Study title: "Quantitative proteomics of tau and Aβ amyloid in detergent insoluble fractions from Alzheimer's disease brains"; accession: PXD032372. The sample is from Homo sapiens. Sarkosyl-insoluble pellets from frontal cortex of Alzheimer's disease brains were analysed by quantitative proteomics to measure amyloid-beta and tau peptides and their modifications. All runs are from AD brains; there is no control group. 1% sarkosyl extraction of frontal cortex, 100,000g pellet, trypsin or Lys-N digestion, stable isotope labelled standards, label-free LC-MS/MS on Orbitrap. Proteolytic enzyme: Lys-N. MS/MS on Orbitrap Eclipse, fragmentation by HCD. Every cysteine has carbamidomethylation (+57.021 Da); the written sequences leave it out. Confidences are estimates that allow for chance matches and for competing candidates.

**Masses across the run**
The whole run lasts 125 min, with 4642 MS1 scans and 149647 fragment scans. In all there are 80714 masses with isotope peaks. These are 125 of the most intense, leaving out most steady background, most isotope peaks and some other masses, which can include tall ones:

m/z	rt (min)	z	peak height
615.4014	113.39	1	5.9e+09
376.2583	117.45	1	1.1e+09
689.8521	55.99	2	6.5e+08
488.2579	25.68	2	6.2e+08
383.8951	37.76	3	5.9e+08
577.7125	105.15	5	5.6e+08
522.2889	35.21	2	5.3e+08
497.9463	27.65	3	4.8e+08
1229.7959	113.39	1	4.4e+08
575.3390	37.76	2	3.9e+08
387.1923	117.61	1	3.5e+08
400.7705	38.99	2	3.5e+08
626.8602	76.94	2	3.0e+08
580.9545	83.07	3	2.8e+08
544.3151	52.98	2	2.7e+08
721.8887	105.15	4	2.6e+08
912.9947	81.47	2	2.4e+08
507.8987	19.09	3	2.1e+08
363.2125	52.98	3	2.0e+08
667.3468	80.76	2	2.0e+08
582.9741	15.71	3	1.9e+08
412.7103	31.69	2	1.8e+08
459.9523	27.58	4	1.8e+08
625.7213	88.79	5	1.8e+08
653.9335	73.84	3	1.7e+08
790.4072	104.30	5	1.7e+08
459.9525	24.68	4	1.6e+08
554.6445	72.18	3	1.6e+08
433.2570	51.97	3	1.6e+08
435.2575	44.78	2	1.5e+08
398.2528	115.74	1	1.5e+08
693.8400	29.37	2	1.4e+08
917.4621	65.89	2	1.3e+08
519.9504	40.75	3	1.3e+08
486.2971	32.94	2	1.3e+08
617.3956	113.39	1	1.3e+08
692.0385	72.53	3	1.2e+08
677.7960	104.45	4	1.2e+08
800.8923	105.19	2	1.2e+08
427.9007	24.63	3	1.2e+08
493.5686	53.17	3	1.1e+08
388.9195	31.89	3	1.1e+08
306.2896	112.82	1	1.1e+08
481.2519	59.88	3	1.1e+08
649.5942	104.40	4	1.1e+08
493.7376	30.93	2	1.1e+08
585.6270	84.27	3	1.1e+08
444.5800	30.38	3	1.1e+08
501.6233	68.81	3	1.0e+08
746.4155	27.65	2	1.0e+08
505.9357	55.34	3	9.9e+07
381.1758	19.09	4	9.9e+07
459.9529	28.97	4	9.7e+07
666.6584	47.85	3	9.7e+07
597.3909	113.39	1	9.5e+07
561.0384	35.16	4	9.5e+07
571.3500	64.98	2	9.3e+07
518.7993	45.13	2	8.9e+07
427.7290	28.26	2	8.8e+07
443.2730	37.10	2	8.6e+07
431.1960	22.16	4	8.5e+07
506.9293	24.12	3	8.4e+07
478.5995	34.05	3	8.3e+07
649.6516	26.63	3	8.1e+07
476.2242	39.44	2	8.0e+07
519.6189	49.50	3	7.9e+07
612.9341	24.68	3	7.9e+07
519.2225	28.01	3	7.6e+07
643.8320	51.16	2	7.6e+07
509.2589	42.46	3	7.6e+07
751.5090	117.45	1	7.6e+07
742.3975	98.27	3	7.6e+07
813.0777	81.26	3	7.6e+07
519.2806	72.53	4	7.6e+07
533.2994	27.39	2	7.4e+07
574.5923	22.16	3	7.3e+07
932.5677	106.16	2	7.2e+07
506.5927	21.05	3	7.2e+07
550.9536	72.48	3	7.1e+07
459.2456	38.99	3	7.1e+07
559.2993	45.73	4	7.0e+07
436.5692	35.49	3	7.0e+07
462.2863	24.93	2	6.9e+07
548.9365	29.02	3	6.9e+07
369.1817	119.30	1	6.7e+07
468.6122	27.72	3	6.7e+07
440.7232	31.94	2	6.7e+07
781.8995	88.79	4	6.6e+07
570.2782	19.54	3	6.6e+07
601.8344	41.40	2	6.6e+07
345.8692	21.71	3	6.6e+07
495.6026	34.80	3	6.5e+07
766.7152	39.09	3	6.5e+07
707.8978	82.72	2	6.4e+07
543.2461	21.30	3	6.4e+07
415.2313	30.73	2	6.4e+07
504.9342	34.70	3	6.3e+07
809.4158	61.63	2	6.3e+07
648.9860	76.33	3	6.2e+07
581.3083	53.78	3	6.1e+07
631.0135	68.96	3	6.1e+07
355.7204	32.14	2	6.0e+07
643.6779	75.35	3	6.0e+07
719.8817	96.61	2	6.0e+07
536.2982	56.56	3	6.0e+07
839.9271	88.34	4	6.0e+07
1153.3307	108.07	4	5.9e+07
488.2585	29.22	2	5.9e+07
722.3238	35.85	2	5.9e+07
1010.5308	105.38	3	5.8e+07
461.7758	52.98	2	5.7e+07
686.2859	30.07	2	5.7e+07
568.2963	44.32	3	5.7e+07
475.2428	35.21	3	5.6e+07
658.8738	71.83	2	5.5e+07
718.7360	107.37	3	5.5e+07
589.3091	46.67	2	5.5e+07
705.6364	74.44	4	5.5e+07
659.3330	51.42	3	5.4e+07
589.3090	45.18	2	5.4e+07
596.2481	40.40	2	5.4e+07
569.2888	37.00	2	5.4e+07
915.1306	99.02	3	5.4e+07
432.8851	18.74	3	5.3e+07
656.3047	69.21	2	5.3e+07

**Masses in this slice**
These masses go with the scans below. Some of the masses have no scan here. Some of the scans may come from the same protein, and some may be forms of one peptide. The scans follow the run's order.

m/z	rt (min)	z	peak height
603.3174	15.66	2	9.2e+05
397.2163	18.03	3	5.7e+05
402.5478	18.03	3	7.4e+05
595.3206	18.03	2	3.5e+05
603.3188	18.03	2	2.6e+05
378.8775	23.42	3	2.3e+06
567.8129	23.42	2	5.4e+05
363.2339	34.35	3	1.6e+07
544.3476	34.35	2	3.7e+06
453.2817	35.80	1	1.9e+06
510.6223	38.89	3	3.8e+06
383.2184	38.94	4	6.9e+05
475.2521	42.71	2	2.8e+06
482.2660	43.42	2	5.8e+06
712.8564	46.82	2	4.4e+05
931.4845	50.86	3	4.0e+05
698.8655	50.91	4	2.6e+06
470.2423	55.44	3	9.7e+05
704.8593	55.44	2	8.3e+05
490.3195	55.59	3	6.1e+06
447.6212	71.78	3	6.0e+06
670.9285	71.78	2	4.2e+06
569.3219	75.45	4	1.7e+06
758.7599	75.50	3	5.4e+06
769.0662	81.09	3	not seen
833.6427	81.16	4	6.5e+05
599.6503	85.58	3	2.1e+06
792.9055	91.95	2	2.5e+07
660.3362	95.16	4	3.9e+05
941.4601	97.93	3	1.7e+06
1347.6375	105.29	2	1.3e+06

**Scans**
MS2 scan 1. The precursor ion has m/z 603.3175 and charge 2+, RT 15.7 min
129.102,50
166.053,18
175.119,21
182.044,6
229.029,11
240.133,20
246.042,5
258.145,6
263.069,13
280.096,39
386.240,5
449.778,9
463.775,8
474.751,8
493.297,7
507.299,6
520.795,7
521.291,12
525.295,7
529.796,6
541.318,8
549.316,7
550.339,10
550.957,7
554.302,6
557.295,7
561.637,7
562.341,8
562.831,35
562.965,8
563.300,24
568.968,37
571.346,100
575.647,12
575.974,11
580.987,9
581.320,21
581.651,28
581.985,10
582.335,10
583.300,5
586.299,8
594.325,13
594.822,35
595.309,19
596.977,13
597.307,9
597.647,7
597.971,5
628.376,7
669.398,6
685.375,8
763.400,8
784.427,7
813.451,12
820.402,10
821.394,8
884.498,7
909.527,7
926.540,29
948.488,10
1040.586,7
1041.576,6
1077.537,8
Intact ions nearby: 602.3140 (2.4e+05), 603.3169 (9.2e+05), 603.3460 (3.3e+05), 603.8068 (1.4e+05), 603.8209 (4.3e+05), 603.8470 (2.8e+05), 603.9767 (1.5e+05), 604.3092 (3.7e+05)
Call: KEKGGKNAINM(ox)
How sure: 99%
Could also be: none
Labelled peaks: 166.053 [y1], 240.133 [b2-18], 258.145 [b2], 263.069 [y2-17], 280.096 [y2], 386.240 [b3], 463.775 [b9^2], 474.751 [y9^2], 520.795 [b10^2], 628.376 [b6], 813.451 [b8], 820.402 [y8], 884.498 [y9-64], 926.540 [b9], 948.488 [y9], 1040.586 [b10], 1077.537 [y10]

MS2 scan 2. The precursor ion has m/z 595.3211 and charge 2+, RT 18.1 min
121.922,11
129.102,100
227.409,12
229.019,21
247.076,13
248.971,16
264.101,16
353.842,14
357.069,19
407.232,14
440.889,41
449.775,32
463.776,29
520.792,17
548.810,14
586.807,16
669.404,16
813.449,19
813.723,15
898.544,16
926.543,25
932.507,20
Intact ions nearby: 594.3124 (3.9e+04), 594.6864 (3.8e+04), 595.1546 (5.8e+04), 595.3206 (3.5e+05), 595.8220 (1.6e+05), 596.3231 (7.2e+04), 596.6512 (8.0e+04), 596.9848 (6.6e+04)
Compared with scan 1, this peptide measures about 15.99 Da lighter. The peaks in common include that scan's b8, b9, b9^2 and b10^2. Shifted by that mass: scan 1's y2 to 264.101, y9 to 932.507.
Call: KEKGGKNAINM
How sure: 90%
Could also be: none
Labelled peaks: 247.076 [y2-17], 264.101 [y2], 407.232 [b8^2], 463.776 [b9^2], 520.792 [b10^2], 586.807 [precursor-17^2], 813.449 [b8], 898.544 [a9], 926.543 [b9], 932.507 [y9]

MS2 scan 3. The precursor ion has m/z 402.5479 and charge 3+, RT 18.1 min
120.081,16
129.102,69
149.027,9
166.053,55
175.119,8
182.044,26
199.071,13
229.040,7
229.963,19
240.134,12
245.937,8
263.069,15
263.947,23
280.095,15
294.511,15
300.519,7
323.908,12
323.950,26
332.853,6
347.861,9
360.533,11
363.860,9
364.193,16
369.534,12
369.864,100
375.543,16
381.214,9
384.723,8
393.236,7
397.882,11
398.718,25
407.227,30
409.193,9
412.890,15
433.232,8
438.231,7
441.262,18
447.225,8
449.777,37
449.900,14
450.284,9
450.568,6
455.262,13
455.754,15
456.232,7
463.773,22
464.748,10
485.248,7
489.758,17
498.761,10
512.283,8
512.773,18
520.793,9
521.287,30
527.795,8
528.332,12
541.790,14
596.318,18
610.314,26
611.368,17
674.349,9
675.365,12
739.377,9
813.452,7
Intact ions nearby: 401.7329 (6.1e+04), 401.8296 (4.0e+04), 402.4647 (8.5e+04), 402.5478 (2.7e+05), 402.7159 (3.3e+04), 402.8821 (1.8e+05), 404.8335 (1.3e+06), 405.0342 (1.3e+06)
The same neutral mass as scan 1, at another charge, but 2 min later. Shared peaks include that scan's b8, b9^2, b10^2, y1 and y2.
Call: KEKGGKNAINM(ox)
How sure: 90%
Could also be: none
Labelled peaks: 166.053 [y1], 240.134 [b2-18], 263.069 [y2-17], 280.095 [y2], 381.214 [precursor-64^3], 398.718 [b8-17^2], 407.227 [b8^2], 455.262 [b9-17^2], 463.773 [b9^2], 512.283 [b10-17^2], 520.793 [b10^2], 813.452 [b8]

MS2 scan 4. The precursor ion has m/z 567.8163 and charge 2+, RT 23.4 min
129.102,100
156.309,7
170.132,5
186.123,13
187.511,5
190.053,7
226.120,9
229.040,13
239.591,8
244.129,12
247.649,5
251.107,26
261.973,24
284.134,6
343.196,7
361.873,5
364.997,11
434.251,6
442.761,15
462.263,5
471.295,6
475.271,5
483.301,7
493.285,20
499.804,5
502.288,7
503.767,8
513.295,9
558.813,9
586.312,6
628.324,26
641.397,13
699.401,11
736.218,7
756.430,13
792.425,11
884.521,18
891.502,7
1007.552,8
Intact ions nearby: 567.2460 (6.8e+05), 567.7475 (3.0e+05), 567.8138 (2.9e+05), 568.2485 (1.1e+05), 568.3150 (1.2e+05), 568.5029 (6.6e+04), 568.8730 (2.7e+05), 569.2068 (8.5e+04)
Call: KDVKDLGKTM
How sure: 90%
Could also be: none
Labelled peaks: 226.120 [b2-18], 244.129 [b2], 251.107 [y2], 343.196 [b3], 434.251 [b8-17^2], 442.761 [b8^2], 471.295 [b4], 493.285 [b9^2], 503.767 [y9^2], 558.813 [precursor-18^2], 586.312 [b5], 699.401 [b6], 756.430 [b7], 792.425 [y7], 884.521 [b8], 891.502 [y8]

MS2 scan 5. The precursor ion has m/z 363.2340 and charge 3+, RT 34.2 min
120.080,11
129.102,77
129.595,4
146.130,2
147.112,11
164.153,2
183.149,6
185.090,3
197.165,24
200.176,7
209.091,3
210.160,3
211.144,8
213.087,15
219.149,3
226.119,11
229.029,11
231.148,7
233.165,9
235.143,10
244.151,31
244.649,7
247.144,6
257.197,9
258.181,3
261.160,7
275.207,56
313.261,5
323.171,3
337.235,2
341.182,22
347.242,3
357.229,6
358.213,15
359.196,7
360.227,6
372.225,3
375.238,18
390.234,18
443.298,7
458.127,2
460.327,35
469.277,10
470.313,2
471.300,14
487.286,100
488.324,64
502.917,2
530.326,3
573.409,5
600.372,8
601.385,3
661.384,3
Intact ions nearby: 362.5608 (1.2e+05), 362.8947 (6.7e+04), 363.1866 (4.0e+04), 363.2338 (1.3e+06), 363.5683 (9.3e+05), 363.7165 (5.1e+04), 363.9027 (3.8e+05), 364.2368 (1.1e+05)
Call: KVFLLPDKK
How sure: 99%
Could also be: none
Labelled peaks: 120.080 [imm. F], 129.102 [y1-18], 129.595 [y2-17^2], 147.112 [y1], 185.090 [internal PD-28], 200.176 [a2], 210.160 [b2-18], 211.144 [b2-17], 213.087 [internal PD], 219.149 [internal VF-28], 233.165 [internal FL-28], 235.143 [y4-18^2], 244.151 [y4^2], 247.144 [internal VF], 257.197 [y2-18], 258.181 [y2-17], 261.160 [internal FL], 275.207 [y2], 341.182 [internal PDK], 347.242 [a3], 357.229 [y6^2], 358.213 [b3-17], 360.227 [internal VFL], 372.225 [y3-18], 375.238 [b3], 390.234 [y3], 460.327 [a4], 469.277 [y4-18], 470.313 [b4-18], 471.300 [b8^2], 487.286 [y4], 488.324 [b4], 600.372 [y5]

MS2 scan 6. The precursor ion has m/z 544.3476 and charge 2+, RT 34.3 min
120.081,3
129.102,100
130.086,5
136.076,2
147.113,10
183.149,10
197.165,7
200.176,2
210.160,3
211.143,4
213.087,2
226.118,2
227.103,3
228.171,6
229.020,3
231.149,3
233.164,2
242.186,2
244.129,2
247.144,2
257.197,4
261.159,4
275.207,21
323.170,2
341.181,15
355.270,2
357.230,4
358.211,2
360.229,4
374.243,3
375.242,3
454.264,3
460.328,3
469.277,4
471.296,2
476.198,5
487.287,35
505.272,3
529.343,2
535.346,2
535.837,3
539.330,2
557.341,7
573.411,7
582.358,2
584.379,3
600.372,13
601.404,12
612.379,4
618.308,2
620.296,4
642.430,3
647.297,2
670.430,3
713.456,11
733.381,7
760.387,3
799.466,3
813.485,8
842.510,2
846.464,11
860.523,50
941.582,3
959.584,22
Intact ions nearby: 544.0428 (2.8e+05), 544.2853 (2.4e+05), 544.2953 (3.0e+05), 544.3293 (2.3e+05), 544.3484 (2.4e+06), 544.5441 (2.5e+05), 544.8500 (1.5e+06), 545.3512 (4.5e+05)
The same neutral mass as scan 5, at another charge and at about the same time. Shared peaks include that scan's b3, b8^2, y1, y2, y4, y5 and y6^2.
Call: KVFLLPDKK
How sure: 99%
Could also be: none
Labelled peaks: 120.081 [imm. F], 129.102 [y1-18], 130.086 [y1-17], 147.113 [y1], 200.176 [a2], 210.160 [b2-18], 211.143 [b2-17], 213.087 [internal PD], 228.171 [b2], 233.164 [internal FL-28], 244.129 [internal DK], 247.144 [internal VF], 257.197 [y2-18], 261.159 [internal FL], 275.207 [y2], 341.181 [internal PDK], 357.230 [y6^2], 358.211 [b3-17], 360.229 [internal VFL], 374.243 [internal FLL], 375.242 [b3], 454.264 [internal LPDK], 469.277 [y4-18], 471.296 [b8^2], 487.287 [y4], 535.346 [precursor-18^2], 535.837 [precursor-17^2], 573.411 [a5], 582.358 [y5-18], 584.379 [b5-17], 600.372 [y5], 601.404 [b5], 713.456 [y6], 813.485 [b7], 842.510 [y7-18], 860.523 [y7], 941.582 [b8], 959.584 [y8]
Probably mixed in: KLILDSARAT (2+, m/z 544.33): 242.186 [b2], 355.270 [b3], 505.272 [y5], 620.296 [y6], 733.381 [y7], 846.464 [y8]

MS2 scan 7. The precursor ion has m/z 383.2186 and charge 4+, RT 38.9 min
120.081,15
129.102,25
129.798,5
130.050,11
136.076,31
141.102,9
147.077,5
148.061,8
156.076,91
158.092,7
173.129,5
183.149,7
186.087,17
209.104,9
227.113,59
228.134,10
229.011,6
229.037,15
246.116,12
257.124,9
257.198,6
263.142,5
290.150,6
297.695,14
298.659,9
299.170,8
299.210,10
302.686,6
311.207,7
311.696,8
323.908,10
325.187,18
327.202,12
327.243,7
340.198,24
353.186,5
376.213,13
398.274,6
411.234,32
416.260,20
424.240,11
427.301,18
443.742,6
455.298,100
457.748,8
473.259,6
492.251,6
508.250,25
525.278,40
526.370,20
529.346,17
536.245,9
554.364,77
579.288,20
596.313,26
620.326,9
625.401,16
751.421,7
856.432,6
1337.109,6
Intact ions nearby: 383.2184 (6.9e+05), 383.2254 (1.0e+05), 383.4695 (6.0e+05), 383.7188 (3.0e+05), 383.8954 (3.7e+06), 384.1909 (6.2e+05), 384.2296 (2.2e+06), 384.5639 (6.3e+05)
Call: KRHSLEYSLRIQ
How sure: 90%
Could also be: none
Labelled peaks: 130.050 [y1-17], 136.076 [imm. Y], 147.077 [y1], 302.686 [b5-18^2], 311.696 [b5^2], 376.213 [b6^2], 416.260 [y3], 424.240 [b10^3], 457.748 [b7^2], 492.251 [b8-18^2], 529.346 [y4], 751.421 [b6]
Probably mixed in: KVVAGVANALAH (3+, m/z 383.90): 156.076 [y1], 227.113 [y2], 340.198 [y3], 398.274 [b4], 411.234 [y4], 455.298 [b5], 525.278 [y5], 554.364 [b6], 596.313 [y6], 625.401 [b7]

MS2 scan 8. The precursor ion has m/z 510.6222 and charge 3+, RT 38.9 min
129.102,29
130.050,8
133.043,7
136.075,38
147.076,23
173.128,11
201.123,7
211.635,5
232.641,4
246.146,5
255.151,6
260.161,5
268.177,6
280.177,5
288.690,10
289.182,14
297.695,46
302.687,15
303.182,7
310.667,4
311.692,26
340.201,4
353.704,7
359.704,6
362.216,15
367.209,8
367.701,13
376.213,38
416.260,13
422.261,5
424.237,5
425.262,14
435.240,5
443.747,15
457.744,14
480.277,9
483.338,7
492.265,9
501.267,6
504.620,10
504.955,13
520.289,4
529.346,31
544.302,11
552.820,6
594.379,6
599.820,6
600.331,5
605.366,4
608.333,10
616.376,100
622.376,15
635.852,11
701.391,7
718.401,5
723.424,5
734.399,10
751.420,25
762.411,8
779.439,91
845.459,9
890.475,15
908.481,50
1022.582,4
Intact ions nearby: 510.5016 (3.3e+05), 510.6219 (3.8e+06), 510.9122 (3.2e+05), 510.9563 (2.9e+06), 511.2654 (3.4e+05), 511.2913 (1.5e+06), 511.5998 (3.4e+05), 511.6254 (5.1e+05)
The same neutral mass as scan 7, at another charge and at about the same time. Shared peaks include that scan's b5^2, b6, b6^2, b7^2, y1, y3 and y4.
Call: KRHSLEYSLRIQ
How sure: 99%
Could also be: none
Labelled peaks: 130.050 [y1-17], 136.075 [imm. Y], 147.076 [y1], 173.128 [internal SL-28], 201.123 [internal SL], 211.635 [b3^2], 246.146 [b4-18^2], 255.151 [b4^2], 260.161 [y2], 268.177 [b2-17], 302.687 [b5-18^2], 303.182 [b5-17^2], 311.692 [b5^2], 367.209 [b6-18^2], 367.701 [b6-17^2], 376.213 [b6^2], 416.260 [y3], 422.261 [b3], 457.744 [b7^2], 492.265 [b4-17], 504.620 [precursor-18^3], 504.955 [precursor-18^3 M+1], 520.289 [internal YSLR], 529.346 [y4], 594.379 [a5], 616.376 [y5], 622.376 [b5], 635.852 [b10^2], 723.424 [a6], 734.399 [b6-17], 751.420 [b6], 762.411 [y6-17], 779.439 [y6], 890.475 [y7-18], 908.481 [y7]

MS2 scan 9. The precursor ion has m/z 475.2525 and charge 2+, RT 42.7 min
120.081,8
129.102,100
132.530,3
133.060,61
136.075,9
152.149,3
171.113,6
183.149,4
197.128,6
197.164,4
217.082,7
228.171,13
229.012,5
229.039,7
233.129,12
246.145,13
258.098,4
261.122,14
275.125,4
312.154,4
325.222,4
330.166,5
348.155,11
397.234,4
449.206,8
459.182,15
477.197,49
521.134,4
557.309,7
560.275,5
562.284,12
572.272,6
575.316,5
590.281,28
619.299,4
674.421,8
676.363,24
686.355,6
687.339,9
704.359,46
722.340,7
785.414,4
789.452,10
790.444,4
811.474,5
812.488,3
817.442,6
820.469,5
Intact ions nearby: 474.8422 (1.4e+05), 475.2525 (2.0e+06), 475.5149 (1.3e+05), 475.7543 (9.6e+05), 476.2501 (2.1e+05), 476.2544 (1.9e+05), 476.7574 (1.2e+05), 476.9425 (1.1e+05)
Call: KVPYSELGG
How sure: 99%
Could also be: none
Labelled peaks: 133.060 [y2], 136.075 [imm. Y], 228.171 [b2], 246.145 [y3], 312.154 [internal SEL-18], 325.222 [b3], 330.166 [internal SEL], 348.155 [internal PYS], 477.197 [internal PYSE], 557.309 [b5-18], 575.316 [b5], 590.281 [internal PYSEL], 676.363 [a6], 686.355 [b6-18], 687.339 [b6-17], 704.359 [b6], 722.340 [y7], 789.452 [a7], 817.442 [b7]

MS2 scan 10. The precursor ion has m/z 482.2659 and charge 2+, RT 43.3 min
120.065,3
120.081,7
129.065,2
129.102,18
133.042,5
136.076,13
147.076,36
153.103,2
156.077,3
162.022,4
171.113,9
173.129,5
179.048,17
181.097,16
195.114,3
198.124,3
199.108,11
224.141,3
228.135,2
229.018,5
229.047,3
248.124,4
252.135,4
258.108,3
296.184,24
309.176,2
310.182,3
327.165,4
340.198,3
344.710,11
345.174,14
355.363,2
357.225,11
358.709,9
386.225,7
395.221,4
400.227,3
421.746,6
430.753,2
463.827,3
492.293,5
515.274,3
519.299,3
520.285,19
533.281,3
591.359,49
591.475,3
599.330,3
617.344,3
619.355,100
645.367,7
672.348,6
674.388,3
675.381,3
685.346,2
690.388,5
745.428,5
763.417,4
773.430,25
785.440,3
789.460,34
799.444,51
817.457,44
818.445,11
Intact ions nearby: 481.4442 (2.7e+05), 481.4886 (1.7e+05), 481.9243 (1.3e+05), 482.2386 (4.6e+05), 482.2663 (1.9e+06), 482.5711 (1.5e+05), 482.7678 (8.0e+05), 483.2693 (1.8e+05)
Call: SLRYVPTAG
How sure: 99%
Could also be: none
Labelled peaks: 129.065 [y2-18], 136.076 [imm. Y], 147.076 [y2], 171.113 [internal PT-28], 173.129 [a2], 181.097 [internal PT-18], 199.108 [internal PT], 248.124 [y3], 252.135 [b4-17^2], 310.182 [b5^2], 327.165 [y4-18], 340.198 [b3-17], 345.174 [y4], 357.225 [b3], 358.709 [b6^2], 400.227 [b7-18^2], 492.293 [a4], 520.285 [b4], 591.359 [a5], 619.355 [b5], 763.417 [y7], 789.460 [a7], 799.444 [b7-18], 817.457 [b7]

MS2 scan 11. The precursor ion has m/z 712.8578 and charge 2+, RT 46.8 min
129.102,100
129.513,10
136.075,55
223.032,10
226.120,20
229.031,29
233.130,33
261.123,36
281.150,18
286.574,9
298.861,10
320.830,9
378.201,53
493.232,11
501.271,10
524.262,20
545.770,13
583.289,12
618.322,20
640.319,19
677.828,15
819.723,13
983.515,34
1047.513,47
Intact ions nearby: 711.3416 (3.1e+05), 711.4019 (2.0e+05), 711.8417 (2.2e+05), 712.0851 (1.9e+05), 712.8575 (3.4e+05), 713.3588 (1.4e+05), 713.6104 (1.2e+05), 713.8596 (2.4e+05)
Call: KKM(ox)DVGGLSDPYV
How sure: 90%
Could also be: none
Labelled peaks: 136.075 [imm. Y], 281.150 [y2], 378.201 [y3], 493.232 [y4], 524.262 [b10^2], 618.322 [b5], 983.515 [b10-64], 1047.513 [b10]

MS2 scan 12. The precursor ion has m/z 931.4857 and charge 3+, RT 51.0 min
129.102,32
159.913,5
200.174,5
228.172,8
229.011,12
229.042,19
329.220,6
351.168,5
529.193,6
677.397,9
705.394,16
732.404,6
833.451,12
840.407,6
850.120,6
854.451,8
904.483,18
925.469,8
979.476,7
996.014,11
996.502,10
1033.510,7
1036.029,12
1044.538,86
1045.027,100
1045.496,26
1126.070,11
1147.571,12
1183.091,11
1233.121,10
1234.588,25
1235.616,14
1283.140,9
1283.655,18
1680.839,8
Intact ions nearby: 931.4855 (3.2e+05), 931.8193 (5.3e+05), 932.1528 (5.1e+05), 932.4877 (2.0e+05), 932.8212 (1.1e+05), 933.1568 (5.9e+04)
Call: KVTVNYPPTITESKSNEATTGRQASL
How sure: 99%
Could also be: none
Labelled peaks: 200.174 [a2], 228.172 [b2], 329.220 [b3], 677.397 [a6], 705.394 [b6], 732.404 [y7], 833.451 [y8], 840.407 [y16^2], 904.483 [y9], 925.469 [precursor-18^3], 996.014 [y19^2], 1036.029 [y20-17^2], 1044.538 [y20^2], 1126.070 [y21^2], 1147.571 [y11], 1183.091 [y22^2], 1234.588 [y12], 1283.140 [y24^2]

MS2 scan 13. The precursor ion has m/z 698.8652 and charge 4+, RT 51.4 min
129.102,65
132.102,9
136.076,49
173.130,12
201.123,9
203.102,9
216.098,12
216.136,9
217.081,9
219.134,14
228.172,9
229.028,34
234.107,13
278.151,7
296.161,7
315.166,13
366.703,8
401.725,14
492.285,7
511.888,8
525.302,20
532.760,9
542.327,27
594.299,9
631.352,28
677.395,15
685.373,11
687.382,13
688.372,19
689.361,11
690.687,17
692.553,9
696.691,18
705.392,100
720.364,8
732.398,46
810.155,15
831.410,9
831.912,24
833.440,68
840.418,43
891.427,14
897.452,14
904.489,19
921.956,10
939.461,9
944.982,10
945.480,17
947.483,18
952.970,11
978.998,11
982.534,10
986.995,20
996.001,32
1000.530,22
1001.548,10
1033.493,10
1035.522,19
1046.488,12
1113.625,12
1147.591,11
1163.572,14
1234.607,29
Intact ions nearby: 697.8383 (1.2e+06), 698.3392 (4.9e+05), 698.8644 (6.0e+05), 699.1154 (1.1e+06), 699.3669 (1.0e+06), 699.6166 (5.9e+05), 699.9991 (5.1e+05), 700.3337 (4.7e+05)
Same neutral mass as scan 12, at another charge and at about the same time. The peaks in common include that scan's b6, y7, y8, y9, y11, y12, y16^2 and y19^2.
Call: KVTVNYPPTITESKSNEATTGRQASL
How sure: 99%
Could also be: none
Labelled peaks: 132.102 [y1], 136.076 [imm. Y], 201.123 [y2-18], 203.102 [internal TT], 217.081 [internal ES], 219.134 [y2], 228.172 [b2], 278.151 [internal PPT-18], 296.161 [internal PPT], 315.166 [internal TVN], 366.703 [y7^2], 401.725 [b7^2], 525.302 [b5-17], 542.327 [b5], 631.352 [y6], 677.395 [a6], 687.382 [b6-18], 688.372 [b6-17], 696.691 [y20^3], 705.392 [b6], 732.398 [y7], 831.410 [y16-18^2], 831.912 [y16-17^2], 833.440 [y8], 840.418 [y16^2], 904.489 [y9], 944.982 [b17^2], 945.480 [b17^2 M+1], 947.483 [y18^2], 982.534 [b9-18], 986.995 [y19-18^2], 996.001 [y19^2], 1000.530 [b9], 1035.522 [y20-18^2], 1113.625 [b10], 1147.591 [y11], 1234.607 [y12]

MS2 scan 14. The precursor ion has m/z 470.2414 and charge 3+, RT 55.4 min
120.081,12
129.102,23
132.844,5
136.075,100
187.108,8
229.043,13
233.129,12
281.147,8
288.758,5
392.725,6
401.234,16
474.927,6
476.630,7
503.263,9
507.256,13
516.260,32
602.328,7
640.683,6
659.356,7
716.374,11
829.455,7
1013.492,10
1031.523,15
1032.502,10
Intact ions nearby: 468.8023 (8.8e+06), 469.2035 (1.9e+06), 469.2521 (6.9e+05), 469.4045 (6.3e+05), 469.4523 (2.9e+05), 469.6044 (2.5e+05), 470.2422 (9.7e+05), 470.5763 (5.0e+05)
Compared with scan 11, the neutral mass is about 16.00 Da lighter. The peaks in common include that scan's y2. Moved by the same mass, divided by the ion's charge: that scan's b5 to 602.328, b10 to 1031.523, b10^2 to 516.260.
Call: KKMDVGGLSDPYV
How sure: 99%
Could also be: none
Labelled peaks: 129.102 [b2^2], 136.075 [imm. Y], 281.147 [y2], 503.263 [b4], 507.256 [b10-18^2], 516.260 [b10^2], 602.328 [b5], 659.356 [b6], 716.374 [b7], 829.455 [b8], 1013.492 [b10-18], 1031.523 [b10]

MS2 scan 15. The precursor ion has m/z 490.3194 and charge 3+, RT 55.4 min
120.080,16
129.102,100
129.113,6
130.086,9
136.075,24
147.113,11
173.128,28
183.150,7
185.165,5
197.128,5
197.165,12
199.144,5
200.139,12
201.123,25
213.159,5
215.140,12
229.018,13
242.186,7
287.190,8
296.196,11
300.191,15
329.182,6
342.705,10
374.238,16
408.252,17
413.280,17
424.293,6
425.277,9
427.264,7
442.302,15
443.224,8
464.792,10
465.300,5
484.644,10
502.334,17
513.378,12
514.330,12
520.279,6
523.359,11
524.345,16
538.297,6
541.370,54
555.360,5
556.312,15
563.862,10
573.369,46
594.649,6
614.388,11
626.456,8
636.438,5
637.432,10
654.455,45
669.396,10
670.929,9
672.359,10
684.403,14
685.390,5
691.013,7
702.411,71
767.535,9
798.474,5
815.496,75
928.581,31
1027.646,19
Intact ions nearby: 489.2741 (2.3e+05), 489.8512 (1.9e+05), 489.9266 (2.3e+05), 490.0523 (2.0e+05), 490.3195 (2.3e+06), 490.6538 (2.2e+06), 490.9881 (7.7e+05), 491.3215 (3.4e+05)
Call: KLTVVILEAKNLK
How sure: 99%
Could also be: none
Labelled peaks: 129.102 [y1-18], 130.086 [y1-17], 147.113 [y1], 173.128 [internal TV-28], 185.165 [internal VI-28], 197.128 [internal LT-18], 199.144 [internal VV], 200.139 [internal AK], 201.123 [internal TV], 213.159 [internal VI], 215.140 [internal LT], 242.186 [b2], 287.190 [y5^2], 300.191 [internal TVV], 329.182 [internal EAK], 342.705 [y6-18^2], 374.238 [y3], 408.252 [y7^2], 424.293 [b4-18], 425.277 [b4-17], 427.264 [internal AKNL], 442.302 [b4], 443.224 [internal EAKN], 464.792 [y8^2], 484.644 [precursor-17^3], 502.334 [y4], 513.378 [a5], 514.330 [y9^2], 523.359 [b5-18], 524.345 [b5-17], 541.370 [b5], 563.862 [y10^2], 573.369 [y5], 614.388 [y11^2], 626.456 [a6], 636.438 [b6-18], 637.432 [b6-17], 654.455 [b6], 670.929 [y12^2], 684.403 [y6-18], 685.390 [y6-17], 702.411 [y6], 767.535 [b7], 798.474 [y7-17], 815.496 [y7], 928.581 [y8], 1027.646 [y9]

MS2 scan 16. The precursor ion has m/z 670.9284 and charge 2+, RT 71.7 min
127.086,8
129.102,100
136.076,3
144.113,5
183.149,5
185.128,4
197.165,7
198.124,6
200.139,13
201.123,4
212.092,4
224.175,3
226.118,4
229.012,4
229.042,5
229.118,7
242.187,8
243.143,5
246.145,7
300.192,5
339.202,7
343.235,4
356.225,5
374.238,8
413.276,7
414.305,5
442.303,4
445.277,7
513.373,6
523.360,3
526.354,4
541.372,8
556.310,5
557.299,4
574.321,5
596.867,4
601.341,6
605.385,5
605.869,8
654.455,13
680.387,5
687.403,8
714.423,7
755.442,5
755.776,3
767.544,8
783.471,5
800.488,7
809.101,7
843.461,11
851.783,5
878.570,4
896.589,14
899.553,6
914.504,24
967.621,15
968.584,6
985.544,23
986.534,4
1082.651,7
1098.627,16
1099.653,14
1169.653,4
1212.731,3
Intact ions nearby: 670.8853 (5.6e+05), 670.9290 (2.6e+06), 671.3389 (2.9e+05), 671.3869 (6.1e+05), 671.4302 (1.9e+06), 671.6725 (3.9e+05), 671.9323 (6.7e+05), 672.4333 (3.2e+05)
Compared with scan 15, this peptide measures about 128.09 Da lighter. Recurring here: scan 15's b2, b4, b5, b6 and b7. Moved by the same mass: that scan's y3 to 246.145 (y2 here), y4 to 374.238 (y3 here), y5 to 445.277 (y4 here), y6 to 574.321 (y5 here), y7 to 687.403 (y6 here).
Call: KLTVVILEAKNL
How sure: 99%
Could also be: none
Labelled peaks: 224.175 [b2-18], 229.118 [y2-17], 242.187 [b2], 246.145 [y2], 300.192 [internal TVV], 343.235 [b3], 374.238 [y3], 413.276 [internal LTVV], 414.305 [a4], 442.303 [b4], 445.277 [y4], 513.373 [a5], 523.360 [b5-18], 541.372 [b5], 556.310 [y5-18], 557.299 [y5-17], 574.321 [y5], 596.867 [b11-17^2], 605.385 [b11^2], 654.455 [b6], 687.403 [y6], 767.544 [b7], 783.471 [y7-17], 800.488 [y7], 878.570 [b8-18], 896.589 [b8], 899.553 [y8], 967.621 [b9], 1082.651 [y10-17]

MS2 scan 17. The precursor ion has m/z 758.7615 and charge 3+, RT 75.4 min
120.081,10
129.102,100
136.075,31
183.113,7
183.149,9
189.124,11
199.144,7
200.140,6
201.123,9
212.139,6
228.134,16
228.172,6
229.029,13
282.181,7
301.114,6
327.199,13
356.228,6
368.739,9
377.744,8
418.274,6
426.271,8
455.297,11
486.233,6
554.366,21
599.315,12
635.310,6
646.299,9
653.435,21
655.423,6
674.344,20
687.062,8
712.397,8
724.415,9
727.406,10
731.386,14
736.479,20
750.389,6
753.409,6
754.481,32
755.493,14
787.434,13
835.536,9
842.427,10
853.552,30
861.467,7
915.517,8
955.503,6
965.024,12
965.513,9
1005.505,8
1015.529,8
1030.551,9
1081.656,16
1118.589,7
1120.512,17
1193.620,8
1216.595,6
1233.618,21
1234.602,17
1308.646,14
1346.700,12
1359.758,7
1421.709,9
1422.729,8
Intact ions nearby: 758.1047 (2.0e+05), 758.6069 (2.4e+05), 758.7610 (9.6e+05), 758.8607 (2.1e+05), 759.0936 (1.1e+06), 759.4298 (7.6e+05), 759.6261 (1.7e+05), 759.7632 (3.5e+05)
Call: KVQVVVTVLDYDKIGKNDAIG
How sure: 99%
Could also be: none
Labelled peaks: 136.075 [imm. Y], 183.113 [internal VT-18], 189.124 [y2], 199.144 [internal VV], 200.140 [internal VQ-28], 201.123 [internal VT], 228.134 [internal VQ], 228.172 [b2], 301.114 [internal NDA], 356.228 [b3], 368.739 [b7-18^2], 377.744 [b7^2], 418.274 [b8-18^2], 426.271 [internal VQVV], 455.297 [b4], 554.366 [b5], 599.315 [y6-18], 646.299 [y12-17^2], 653.435 [b6], 674.344 [y7], 736.479 [b7-18], 754.481 [b7], 787.434 [y8], 835.536 [b8-18], 853.552 [b8], 915.517 [y9], 1015.529 [y19-17^2], 1030.551 [y10], 1081.656 [b10], 1193.620 [y11], 1308.646 [y12], 1359.758 [b12], 1421.709 [y13]

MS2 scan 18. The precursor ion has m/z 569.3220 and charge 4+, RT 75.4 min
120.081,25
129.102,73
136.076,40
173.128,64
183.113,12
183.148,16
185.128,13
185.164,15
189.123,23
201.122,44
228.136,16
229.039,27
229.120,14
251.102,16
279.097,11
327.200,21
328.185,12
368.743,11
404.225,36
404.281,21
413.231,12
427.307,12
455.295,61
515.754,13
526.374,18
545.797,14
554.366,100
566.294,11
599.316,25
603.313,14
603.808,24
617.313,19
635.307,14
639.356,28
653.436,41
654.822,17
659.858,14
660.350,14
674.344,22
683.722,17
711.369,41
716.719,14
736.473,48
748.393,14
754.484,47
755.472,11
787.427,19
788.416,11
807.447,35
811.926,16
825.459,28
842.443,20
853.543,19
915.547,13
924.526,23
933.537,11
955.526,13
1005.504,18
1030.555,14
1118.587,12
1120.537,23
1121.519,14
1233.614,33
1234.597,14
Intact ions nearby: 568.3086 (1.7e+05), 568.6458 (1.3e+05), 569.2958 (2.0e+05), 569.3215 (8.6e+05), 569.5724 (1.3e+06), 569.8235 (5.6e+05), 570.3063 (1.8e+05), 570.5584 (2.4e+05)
Same neutral mass as scan 17, in a different charge state and at about the same time. Shared peaks include scan 17's b5, b6, b7, b8, y2, y7, y8 and y10.
Call: KVQVVVTVLDYDKIGKNDAIG
How sure: 99%
Could also be: none
Labelled peaks: 136.076 [imm. Y], 189.123 [y2], 327.200 [internal VQV], 328.185 [internal VLD], 368.743 [b7-18^2], 455.295 [b4], 554.366 [b5], 599.316 [y6-18], 617.313 [y6], 653.436 [b6], 654.822 [y12^2], 674.344 [y7], 711.369 [y13^2], 736.473 [b7-18], 754.484 [b7], 787.427 [y8], 853.543 [b8], 1030.555 [y10]

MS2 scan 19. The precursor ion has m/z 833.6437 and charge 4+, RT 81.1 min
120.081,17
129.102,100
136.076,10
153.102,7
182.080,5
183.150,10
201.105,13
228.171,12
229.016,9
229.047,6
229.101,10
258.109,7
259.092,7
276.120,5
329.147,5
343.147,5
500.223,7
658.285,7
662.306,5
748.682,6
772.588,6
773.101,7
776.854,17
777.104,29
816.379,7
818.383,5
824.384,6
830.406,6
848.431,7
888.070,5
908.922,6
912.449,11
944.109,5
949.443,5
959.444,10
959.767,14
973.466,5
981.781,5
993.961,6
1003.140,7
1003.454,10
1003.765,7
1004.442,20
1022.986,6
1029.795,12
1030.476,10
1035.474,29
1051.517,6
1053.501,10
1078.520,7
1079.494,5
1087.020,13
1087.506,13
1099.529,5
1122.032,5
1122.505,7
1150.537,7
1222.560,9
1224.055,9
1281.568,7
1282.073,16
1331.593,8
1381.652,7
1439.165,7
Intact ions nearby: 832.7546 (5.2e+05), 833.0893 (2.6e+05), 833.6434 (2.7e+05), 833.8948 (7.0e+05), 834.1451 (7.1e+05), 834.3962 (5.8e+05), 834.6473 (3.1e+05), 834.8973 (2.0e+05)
Call: KVPMNTVDFGHVTEEWRDLQSAEKEEQE
How sure: 90%
Could also be: none
Labelled peaks: 120.081 [imm. F], 228.171 [b2], 258.109 [y2-18], 259.092 [y2-17], 276.120 [y2], 343.147 [internal PMN], 662.306 [y5], 776.854 [y26^4], 777.104 [y26^4 M+1], 816.379 [y20^3], 824.384 [y13^2], 959.444 [y24^3], 1003.140 [y25^3], 1035.474 [y26^3], 1053.501 [y17^2], 1122.032 [y18^2], 1150.537 [y19^2], 1224.055 [y20^2], 1281.568 [y21^2], 1282.073 [y21^2 M+1], 1381.652 [y23^2]

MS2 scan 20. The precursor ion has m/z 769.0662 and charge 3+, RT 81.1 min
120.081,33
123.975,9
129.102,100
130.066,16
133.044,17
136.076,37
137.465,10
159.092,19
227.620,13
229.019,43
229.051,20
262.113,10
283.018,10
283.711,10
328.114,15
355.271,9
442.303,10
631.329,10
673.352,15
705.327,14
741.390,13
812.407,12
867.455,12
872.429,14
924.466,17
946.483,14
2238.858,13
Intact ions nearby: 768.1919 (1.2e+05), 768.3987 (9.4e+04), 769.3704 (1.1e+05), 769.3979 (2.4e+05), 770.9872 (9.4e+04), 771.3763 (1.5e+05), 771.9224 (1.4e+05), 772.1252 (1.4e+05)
Call: none found

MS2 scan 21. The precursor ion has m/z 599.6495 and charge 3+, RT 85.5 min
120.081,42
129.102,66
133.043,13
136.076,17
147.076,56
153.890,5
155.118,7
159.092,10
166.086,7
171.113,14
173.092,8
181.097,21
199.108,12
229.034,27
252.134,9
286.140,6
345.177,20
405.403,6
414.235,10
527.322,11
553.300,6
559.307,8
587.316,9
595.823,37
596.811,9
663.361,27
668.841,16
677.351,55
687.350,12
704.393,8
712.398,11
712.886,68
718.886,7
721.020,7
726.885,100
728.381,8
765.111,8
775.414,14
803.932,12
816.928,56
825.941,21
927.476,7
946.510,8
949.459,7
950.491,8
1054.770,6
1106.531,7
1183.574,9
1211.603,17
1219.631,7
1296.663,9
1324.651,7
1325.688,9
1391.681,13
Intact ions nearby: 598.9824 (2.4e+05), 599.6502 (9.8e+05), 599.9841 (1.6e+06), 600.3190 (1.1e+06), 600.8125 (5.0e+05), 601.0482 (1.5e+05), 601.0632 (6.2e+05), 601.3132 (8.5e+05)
Against scan 10, the neutral mass is about 833.41 Da heavier. Recurring here: that scan's y2 and y4. Moved by the same mass, divided by the ion's charge: scan 10's b5^2 to 726.885 (b12^2 here), b6^2 to 775.414 (b13^2 here).
Call: KLGDICFSLRYVPTAG
How sure: 99%
Could also be: none
Labelled peaks: 120.081 [imm. F], 133.043 [imm. C(cam)], 136.076 [imm. Y], 147.076 [y2], 171.113 [internal LG], 173.092 [internal TA], 199.108 [b4-17^2], 286.140 [internal LGD], 345.177 [y4], 414.235 [b4], 527.322 [b5], 587.316 [b10-17^2], 595.823 [b10^2], 668.841 [b11-17^2], 677.351 [b11^2], 687.350 [b6], 726.885 [b12^2], 775.414 [b13^2], 816.928 [b14-18^2], 825.941 [b14^2], 946.510 [y9-17]

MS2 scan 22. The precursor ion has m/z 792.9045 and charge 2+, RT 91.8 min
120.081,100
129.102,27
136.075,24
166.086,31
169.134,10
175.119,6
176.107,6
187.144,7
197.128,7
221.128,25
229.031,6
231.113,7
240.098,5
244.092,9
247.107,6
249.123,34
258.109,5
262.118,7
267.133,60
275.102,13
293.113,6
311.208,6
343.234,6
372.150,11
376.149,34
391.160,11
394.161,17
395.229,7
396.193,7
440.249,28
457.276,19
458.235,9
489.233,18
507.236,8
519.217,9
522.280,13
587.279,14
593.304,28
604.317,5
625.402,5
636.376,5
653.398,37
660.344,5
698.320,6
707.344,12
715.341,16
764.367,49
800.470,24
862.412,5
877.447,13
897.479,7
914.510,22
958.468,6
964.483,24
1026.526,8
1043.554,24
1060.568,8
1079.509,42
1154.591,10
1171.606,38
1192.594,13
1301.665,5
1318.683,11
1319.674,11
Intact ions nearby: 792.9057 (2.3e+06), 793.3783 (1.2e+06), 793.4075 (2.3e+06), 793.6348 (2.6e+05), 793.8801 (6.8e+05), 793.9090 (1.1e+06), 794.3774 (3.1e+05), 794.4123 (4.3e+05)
Call: KTLNPVFNEQFTF
How sure: 99%
Could also be: none
Labelled peaks: 120.081 [imm. F], 166.086 [y1], 169.134 [internal PV-28], 197.128 [internal PV], 240.098 [internal EQ-18], 244.092 [internal NE], 249.123 [y2-18], 258.109 [internal EQ], 262.118 [internal FN], 267.133 [y2], 343.234 [b3], 372.150 [internal NEQ], 391.160 [internal FNE], 396.193 [y3-18], 440.249 [b4-17], 457.276 [b4], 519.217 [internal FNEQ], 522.280 [b9^2], 587.279 [internal PVFNE], 625.402 [a6], 636.376 [b6-17], 653.398 [b6], 715.341 [internal PVFNEQ], 800.470 [b7], 897.479 [b8-17], 914.510 [b8], 1026.526 [b9-17], 1043.554 [b9], 1154.591 [b10-17], 1171.606 [b10], 1301.665 [b11-17], 1318.683 [b11]

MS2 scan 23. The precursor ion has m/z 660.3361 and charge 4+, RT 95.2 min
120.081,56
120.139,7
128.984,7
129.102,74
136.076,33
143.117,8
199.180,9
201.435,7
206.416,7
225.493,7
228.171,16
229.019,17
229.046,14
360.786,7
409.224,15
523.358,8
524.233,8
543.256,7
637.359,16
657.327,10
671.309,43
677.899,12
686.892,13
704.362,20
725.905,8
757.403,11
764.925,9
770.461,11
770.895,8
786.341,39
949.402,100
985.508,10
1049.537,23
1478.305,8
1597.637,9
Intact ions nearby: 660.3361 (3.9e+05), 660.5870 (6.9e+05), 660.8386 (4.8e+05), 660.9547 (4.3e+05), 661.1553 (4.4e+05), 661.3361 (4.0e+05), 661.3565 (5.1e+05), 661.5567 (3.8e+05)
Call: KVPYSELGGKTLVM(ox)AVYDFDRFS
How sure: 90%
Could also be: none
Labelled peaks: 120.081 [imm. F], 136.076 [imm. Y], 228.171 [b2], 409.224 [y3], 637.359 [b12^2], 671.309 [y5], 686.892 [b13^2], 704.362 [b6], 786.341 [y6], 949.402 [y7], 1049.537 [b19-17^2]

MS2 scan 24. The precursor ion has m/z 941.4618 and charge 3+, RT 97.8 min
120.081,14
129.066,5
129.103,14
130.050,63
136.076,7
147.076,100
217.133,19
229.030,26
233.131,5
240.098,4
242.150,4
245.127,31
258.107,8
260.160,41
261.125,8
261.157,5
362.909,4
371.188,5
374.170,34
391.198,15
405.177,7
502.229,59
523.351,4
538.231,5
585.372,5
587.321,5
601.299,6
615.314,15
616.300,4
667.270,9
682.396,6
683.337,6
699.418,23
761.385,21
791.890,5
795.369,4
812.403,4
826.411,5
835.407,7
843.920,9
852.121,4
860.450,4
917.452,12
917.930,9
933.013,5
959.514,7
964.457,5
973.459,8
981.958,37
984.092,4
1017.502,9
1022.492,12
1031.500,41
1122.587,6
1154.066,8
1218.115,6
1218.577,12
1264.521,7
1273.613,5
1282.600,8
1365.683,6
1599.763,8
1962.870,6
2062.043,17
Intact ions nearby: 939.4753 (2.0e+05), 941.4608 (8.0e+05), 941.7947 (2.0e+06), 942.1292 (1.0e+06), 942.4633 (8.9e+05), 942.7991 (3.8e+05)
Call: KKNTLNPYYNESFSFEVPFEQIQ
How sure: 99%
Could also be: none
Labelled peaks: 120.081 [imm. F], 129.066 [y1-18], 129.103 [b2^2], 130.050 [y1-17], 136.076 [imm. Y], 147.076 [y1], 217.133 [internal PF-28], 233.131 [internal PY-28], 240.098 [internal EQ-18], 242.150 [y2-18], 245.127 [internal PF], 258.107 [internal EQ], 260.160 [y2], 261.125 [internal PY], 371.188 [y3-17], 374.170 [internal PFE], 405.177 [internal FEQ], 502.229 [internal PFEQ], 538.231 [internal NPYY], 585.372 [b5], 615.314 [internal PFEQI], 667.270 [internal PYYNE], 682.396 [b6-17], 683.337 [b11^2], 699.418 [b6], 761.385 [y6], 791.890 [b13-17^2], 835.407 [b14-17^2], 843.920 [b14^2], 860.450 [y7], 917.452 [b15^2], 959.514 [b8], 973.459 [b16-17^2], 981.958 [b16^2], 1022.492 [b17-18^2], 1031.500 [b17^2], 1122.587 [b9], 1273.613 [b21-17^2], 1365.683 [b11], 1599.763 [b13]

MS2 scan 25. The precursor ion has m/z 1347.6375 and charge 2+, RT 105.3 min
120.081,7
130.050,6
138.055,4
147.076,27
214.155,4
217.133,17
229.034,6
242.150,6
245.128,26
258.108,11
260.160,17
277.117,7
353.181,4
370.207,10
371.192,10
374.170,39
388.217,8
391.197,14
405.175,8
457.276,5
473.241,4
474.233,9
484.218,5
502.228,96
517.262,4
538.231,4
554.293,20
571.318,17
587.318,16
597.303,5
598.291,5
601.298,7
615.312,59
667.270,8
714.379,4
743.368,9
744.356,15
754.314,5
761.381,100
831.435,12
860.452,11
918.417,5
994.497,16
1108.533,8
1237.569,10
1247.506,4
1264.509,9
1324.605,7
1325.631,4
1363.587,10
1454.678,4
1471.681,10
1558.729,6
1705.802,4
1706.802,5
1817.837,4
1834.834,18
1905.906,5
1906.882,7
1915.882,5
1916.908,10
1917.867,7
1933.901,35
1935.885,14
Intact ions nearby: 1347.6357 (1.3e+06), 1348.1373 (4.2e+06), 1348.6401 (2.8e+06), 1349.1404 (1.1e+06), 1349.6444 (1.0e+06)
Against scan 24, this peptide measures about 128.10 Da lighter. Recurring here: scan 24's y1, y2, y6 and y7. Moved by the same mass: that scan's b5 to 457.276 (b4 here), b6 to 571.318 (b5 here), b9 to 994.497 (b8 here), b11 to 1237.569 (b10 here), b13 to 1471.681 (b12 here).
Call: KNTLNPYYNESFSFEVPFEQIQ
How sure: 99%
Could also be: none
Labelled peaks: 120.081 [imm. F], 130.050 [y1-17], 147.076 [y1], 217.133 [internal PF-28], 242.150 [y2-18], 245.128 [internal PF], 258.108 [internal EQ], 260.160 [y2], 277.117 [internal FE], 370.207 [y3-18], 371.192 [y3-17], 374.170 [internal PFE], 388.217 [y3], 405.175 [internal FEQ], 457.276 [b4], 473.241 [internal FEVP], 502.228 [internal PFEQ], 517.262 [y4], 538.231 [internal NPYY], 554.293 [b5-17], 571.318 [b5], 615.312 [internal PFEQI], 667.270 [internal PYYNE], 743.368 [y6-18], 744.356 [y6-17], 761.381 [y6], 831.435 [b7], 860.452 [y7], 994.497 [b8], 1108.533 [b9], 1237.569 [b10], 1324.605 [b11], 1471.681 [b12], 1558.729 [b13], 1705.802 [b14], 1706.802 [b14 M+1], 1834.834 [b15], 1905.906 [a16], 1915.882 [b16-18], 1933.901 [b16]

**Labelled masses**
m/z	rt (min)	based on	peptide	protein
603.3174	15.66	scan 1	KEKGGKNAINM(ox)	SYT1
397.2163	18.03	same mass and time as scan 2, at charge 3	KEKGGKNAINM	SYT1
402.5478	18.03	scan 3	KEKGGKNAINM(ox)	SYT1
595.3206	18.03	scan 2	KEKGGKNAINM	SYT1
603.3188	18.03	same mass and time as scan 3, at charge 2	KEKGGKNAINM(ox)	SYT1
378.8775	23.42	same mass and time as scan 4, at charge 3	KDVKDLGKTM	SYT1
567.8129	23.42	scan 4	KDVKDLGKTM	SYT1
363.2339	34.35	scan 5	KVFLLPDKK	SYT1 (or a close relative)
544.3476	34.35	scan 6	KVFLLPDKK	SYT1 (or a close relative)
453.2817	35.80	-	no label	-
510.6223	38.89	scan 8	KRHSLEYSLRIQ	LSAMP
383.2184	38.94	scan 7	KRHSLEYSLRIQ	LSAMP
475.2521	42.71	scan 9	KVPYSELGG	SYT1
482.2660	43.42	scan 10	SLRYVPTAG	SYT1 (or a close relative)
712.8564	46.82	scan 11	KKM(ox)DVGGLSDPYV	SYT1 (or a close relative)
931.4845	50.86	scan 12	KVTVNYPPTITESKSNEATTGRQASL	LSAMP
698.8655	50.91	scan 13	KVTVNYPPTITESKSNEATTGRQASL	LSAMP
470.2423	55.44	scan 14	KKMDVGGLSDPYV	SYT1 (or a close relative)
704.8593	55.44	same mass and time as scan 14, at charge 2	KKMDVGGLSDPYV	SYT1 (or a close relative)
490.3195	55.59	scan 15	KLTVVILEAKNLK	SYT1
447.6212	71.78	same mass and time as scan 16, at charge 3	KLTVVILEAKNL	SYT1
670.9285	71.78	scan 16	KLTVVILEAKNL	SYT1
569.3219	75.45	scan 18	KVQVVVTVLDYDKIGKNDAIG	SYT1
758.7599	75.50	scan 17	KVQVVVTVLDYDKIGKNDAIG	SYT1
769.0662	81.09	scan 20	no label	-
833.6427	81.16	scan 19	KVPMNTVDFGHVTEEWRDLQSAEKEEQE	SYT1
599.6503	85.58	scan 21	KLGDICFSLRYVPTAG	SYT1 (or a close relative)
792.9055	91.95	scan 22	KTLNPVFNEQFTF	SYT1
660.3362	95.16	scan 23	KVPYSELGGKTLVM(ox)AVYDFDRFS	SYT1
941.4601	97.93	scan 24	KKNTLNPYYNESFSFEVPFEQIQ	SYT1
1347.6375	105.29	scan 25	KNTLNPYYNESFSFEVPFEQIQ	SYT1

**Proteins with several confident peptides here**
- Scans 1, 2, 3, 4, 5, 6, 9, 10, 11, 14, 15, 16, 17, 18, 19, 21, 22, 23, 24 and 25: 15 peptides of Synaptotagmin-1 (SYT1, P21579). These scans cover residues 94-114, 183-191, 201-236, 245-313 and 332-375 of its 422 residues. 4 of the peptides could also come from a close relative.
- Scans 7, 8, 12 and 13: 2 peptides of Limbic system-associated membrane protein (LSAMP, Q13449). These scans cover residues 88-99 and 212-237 of its 338 residues.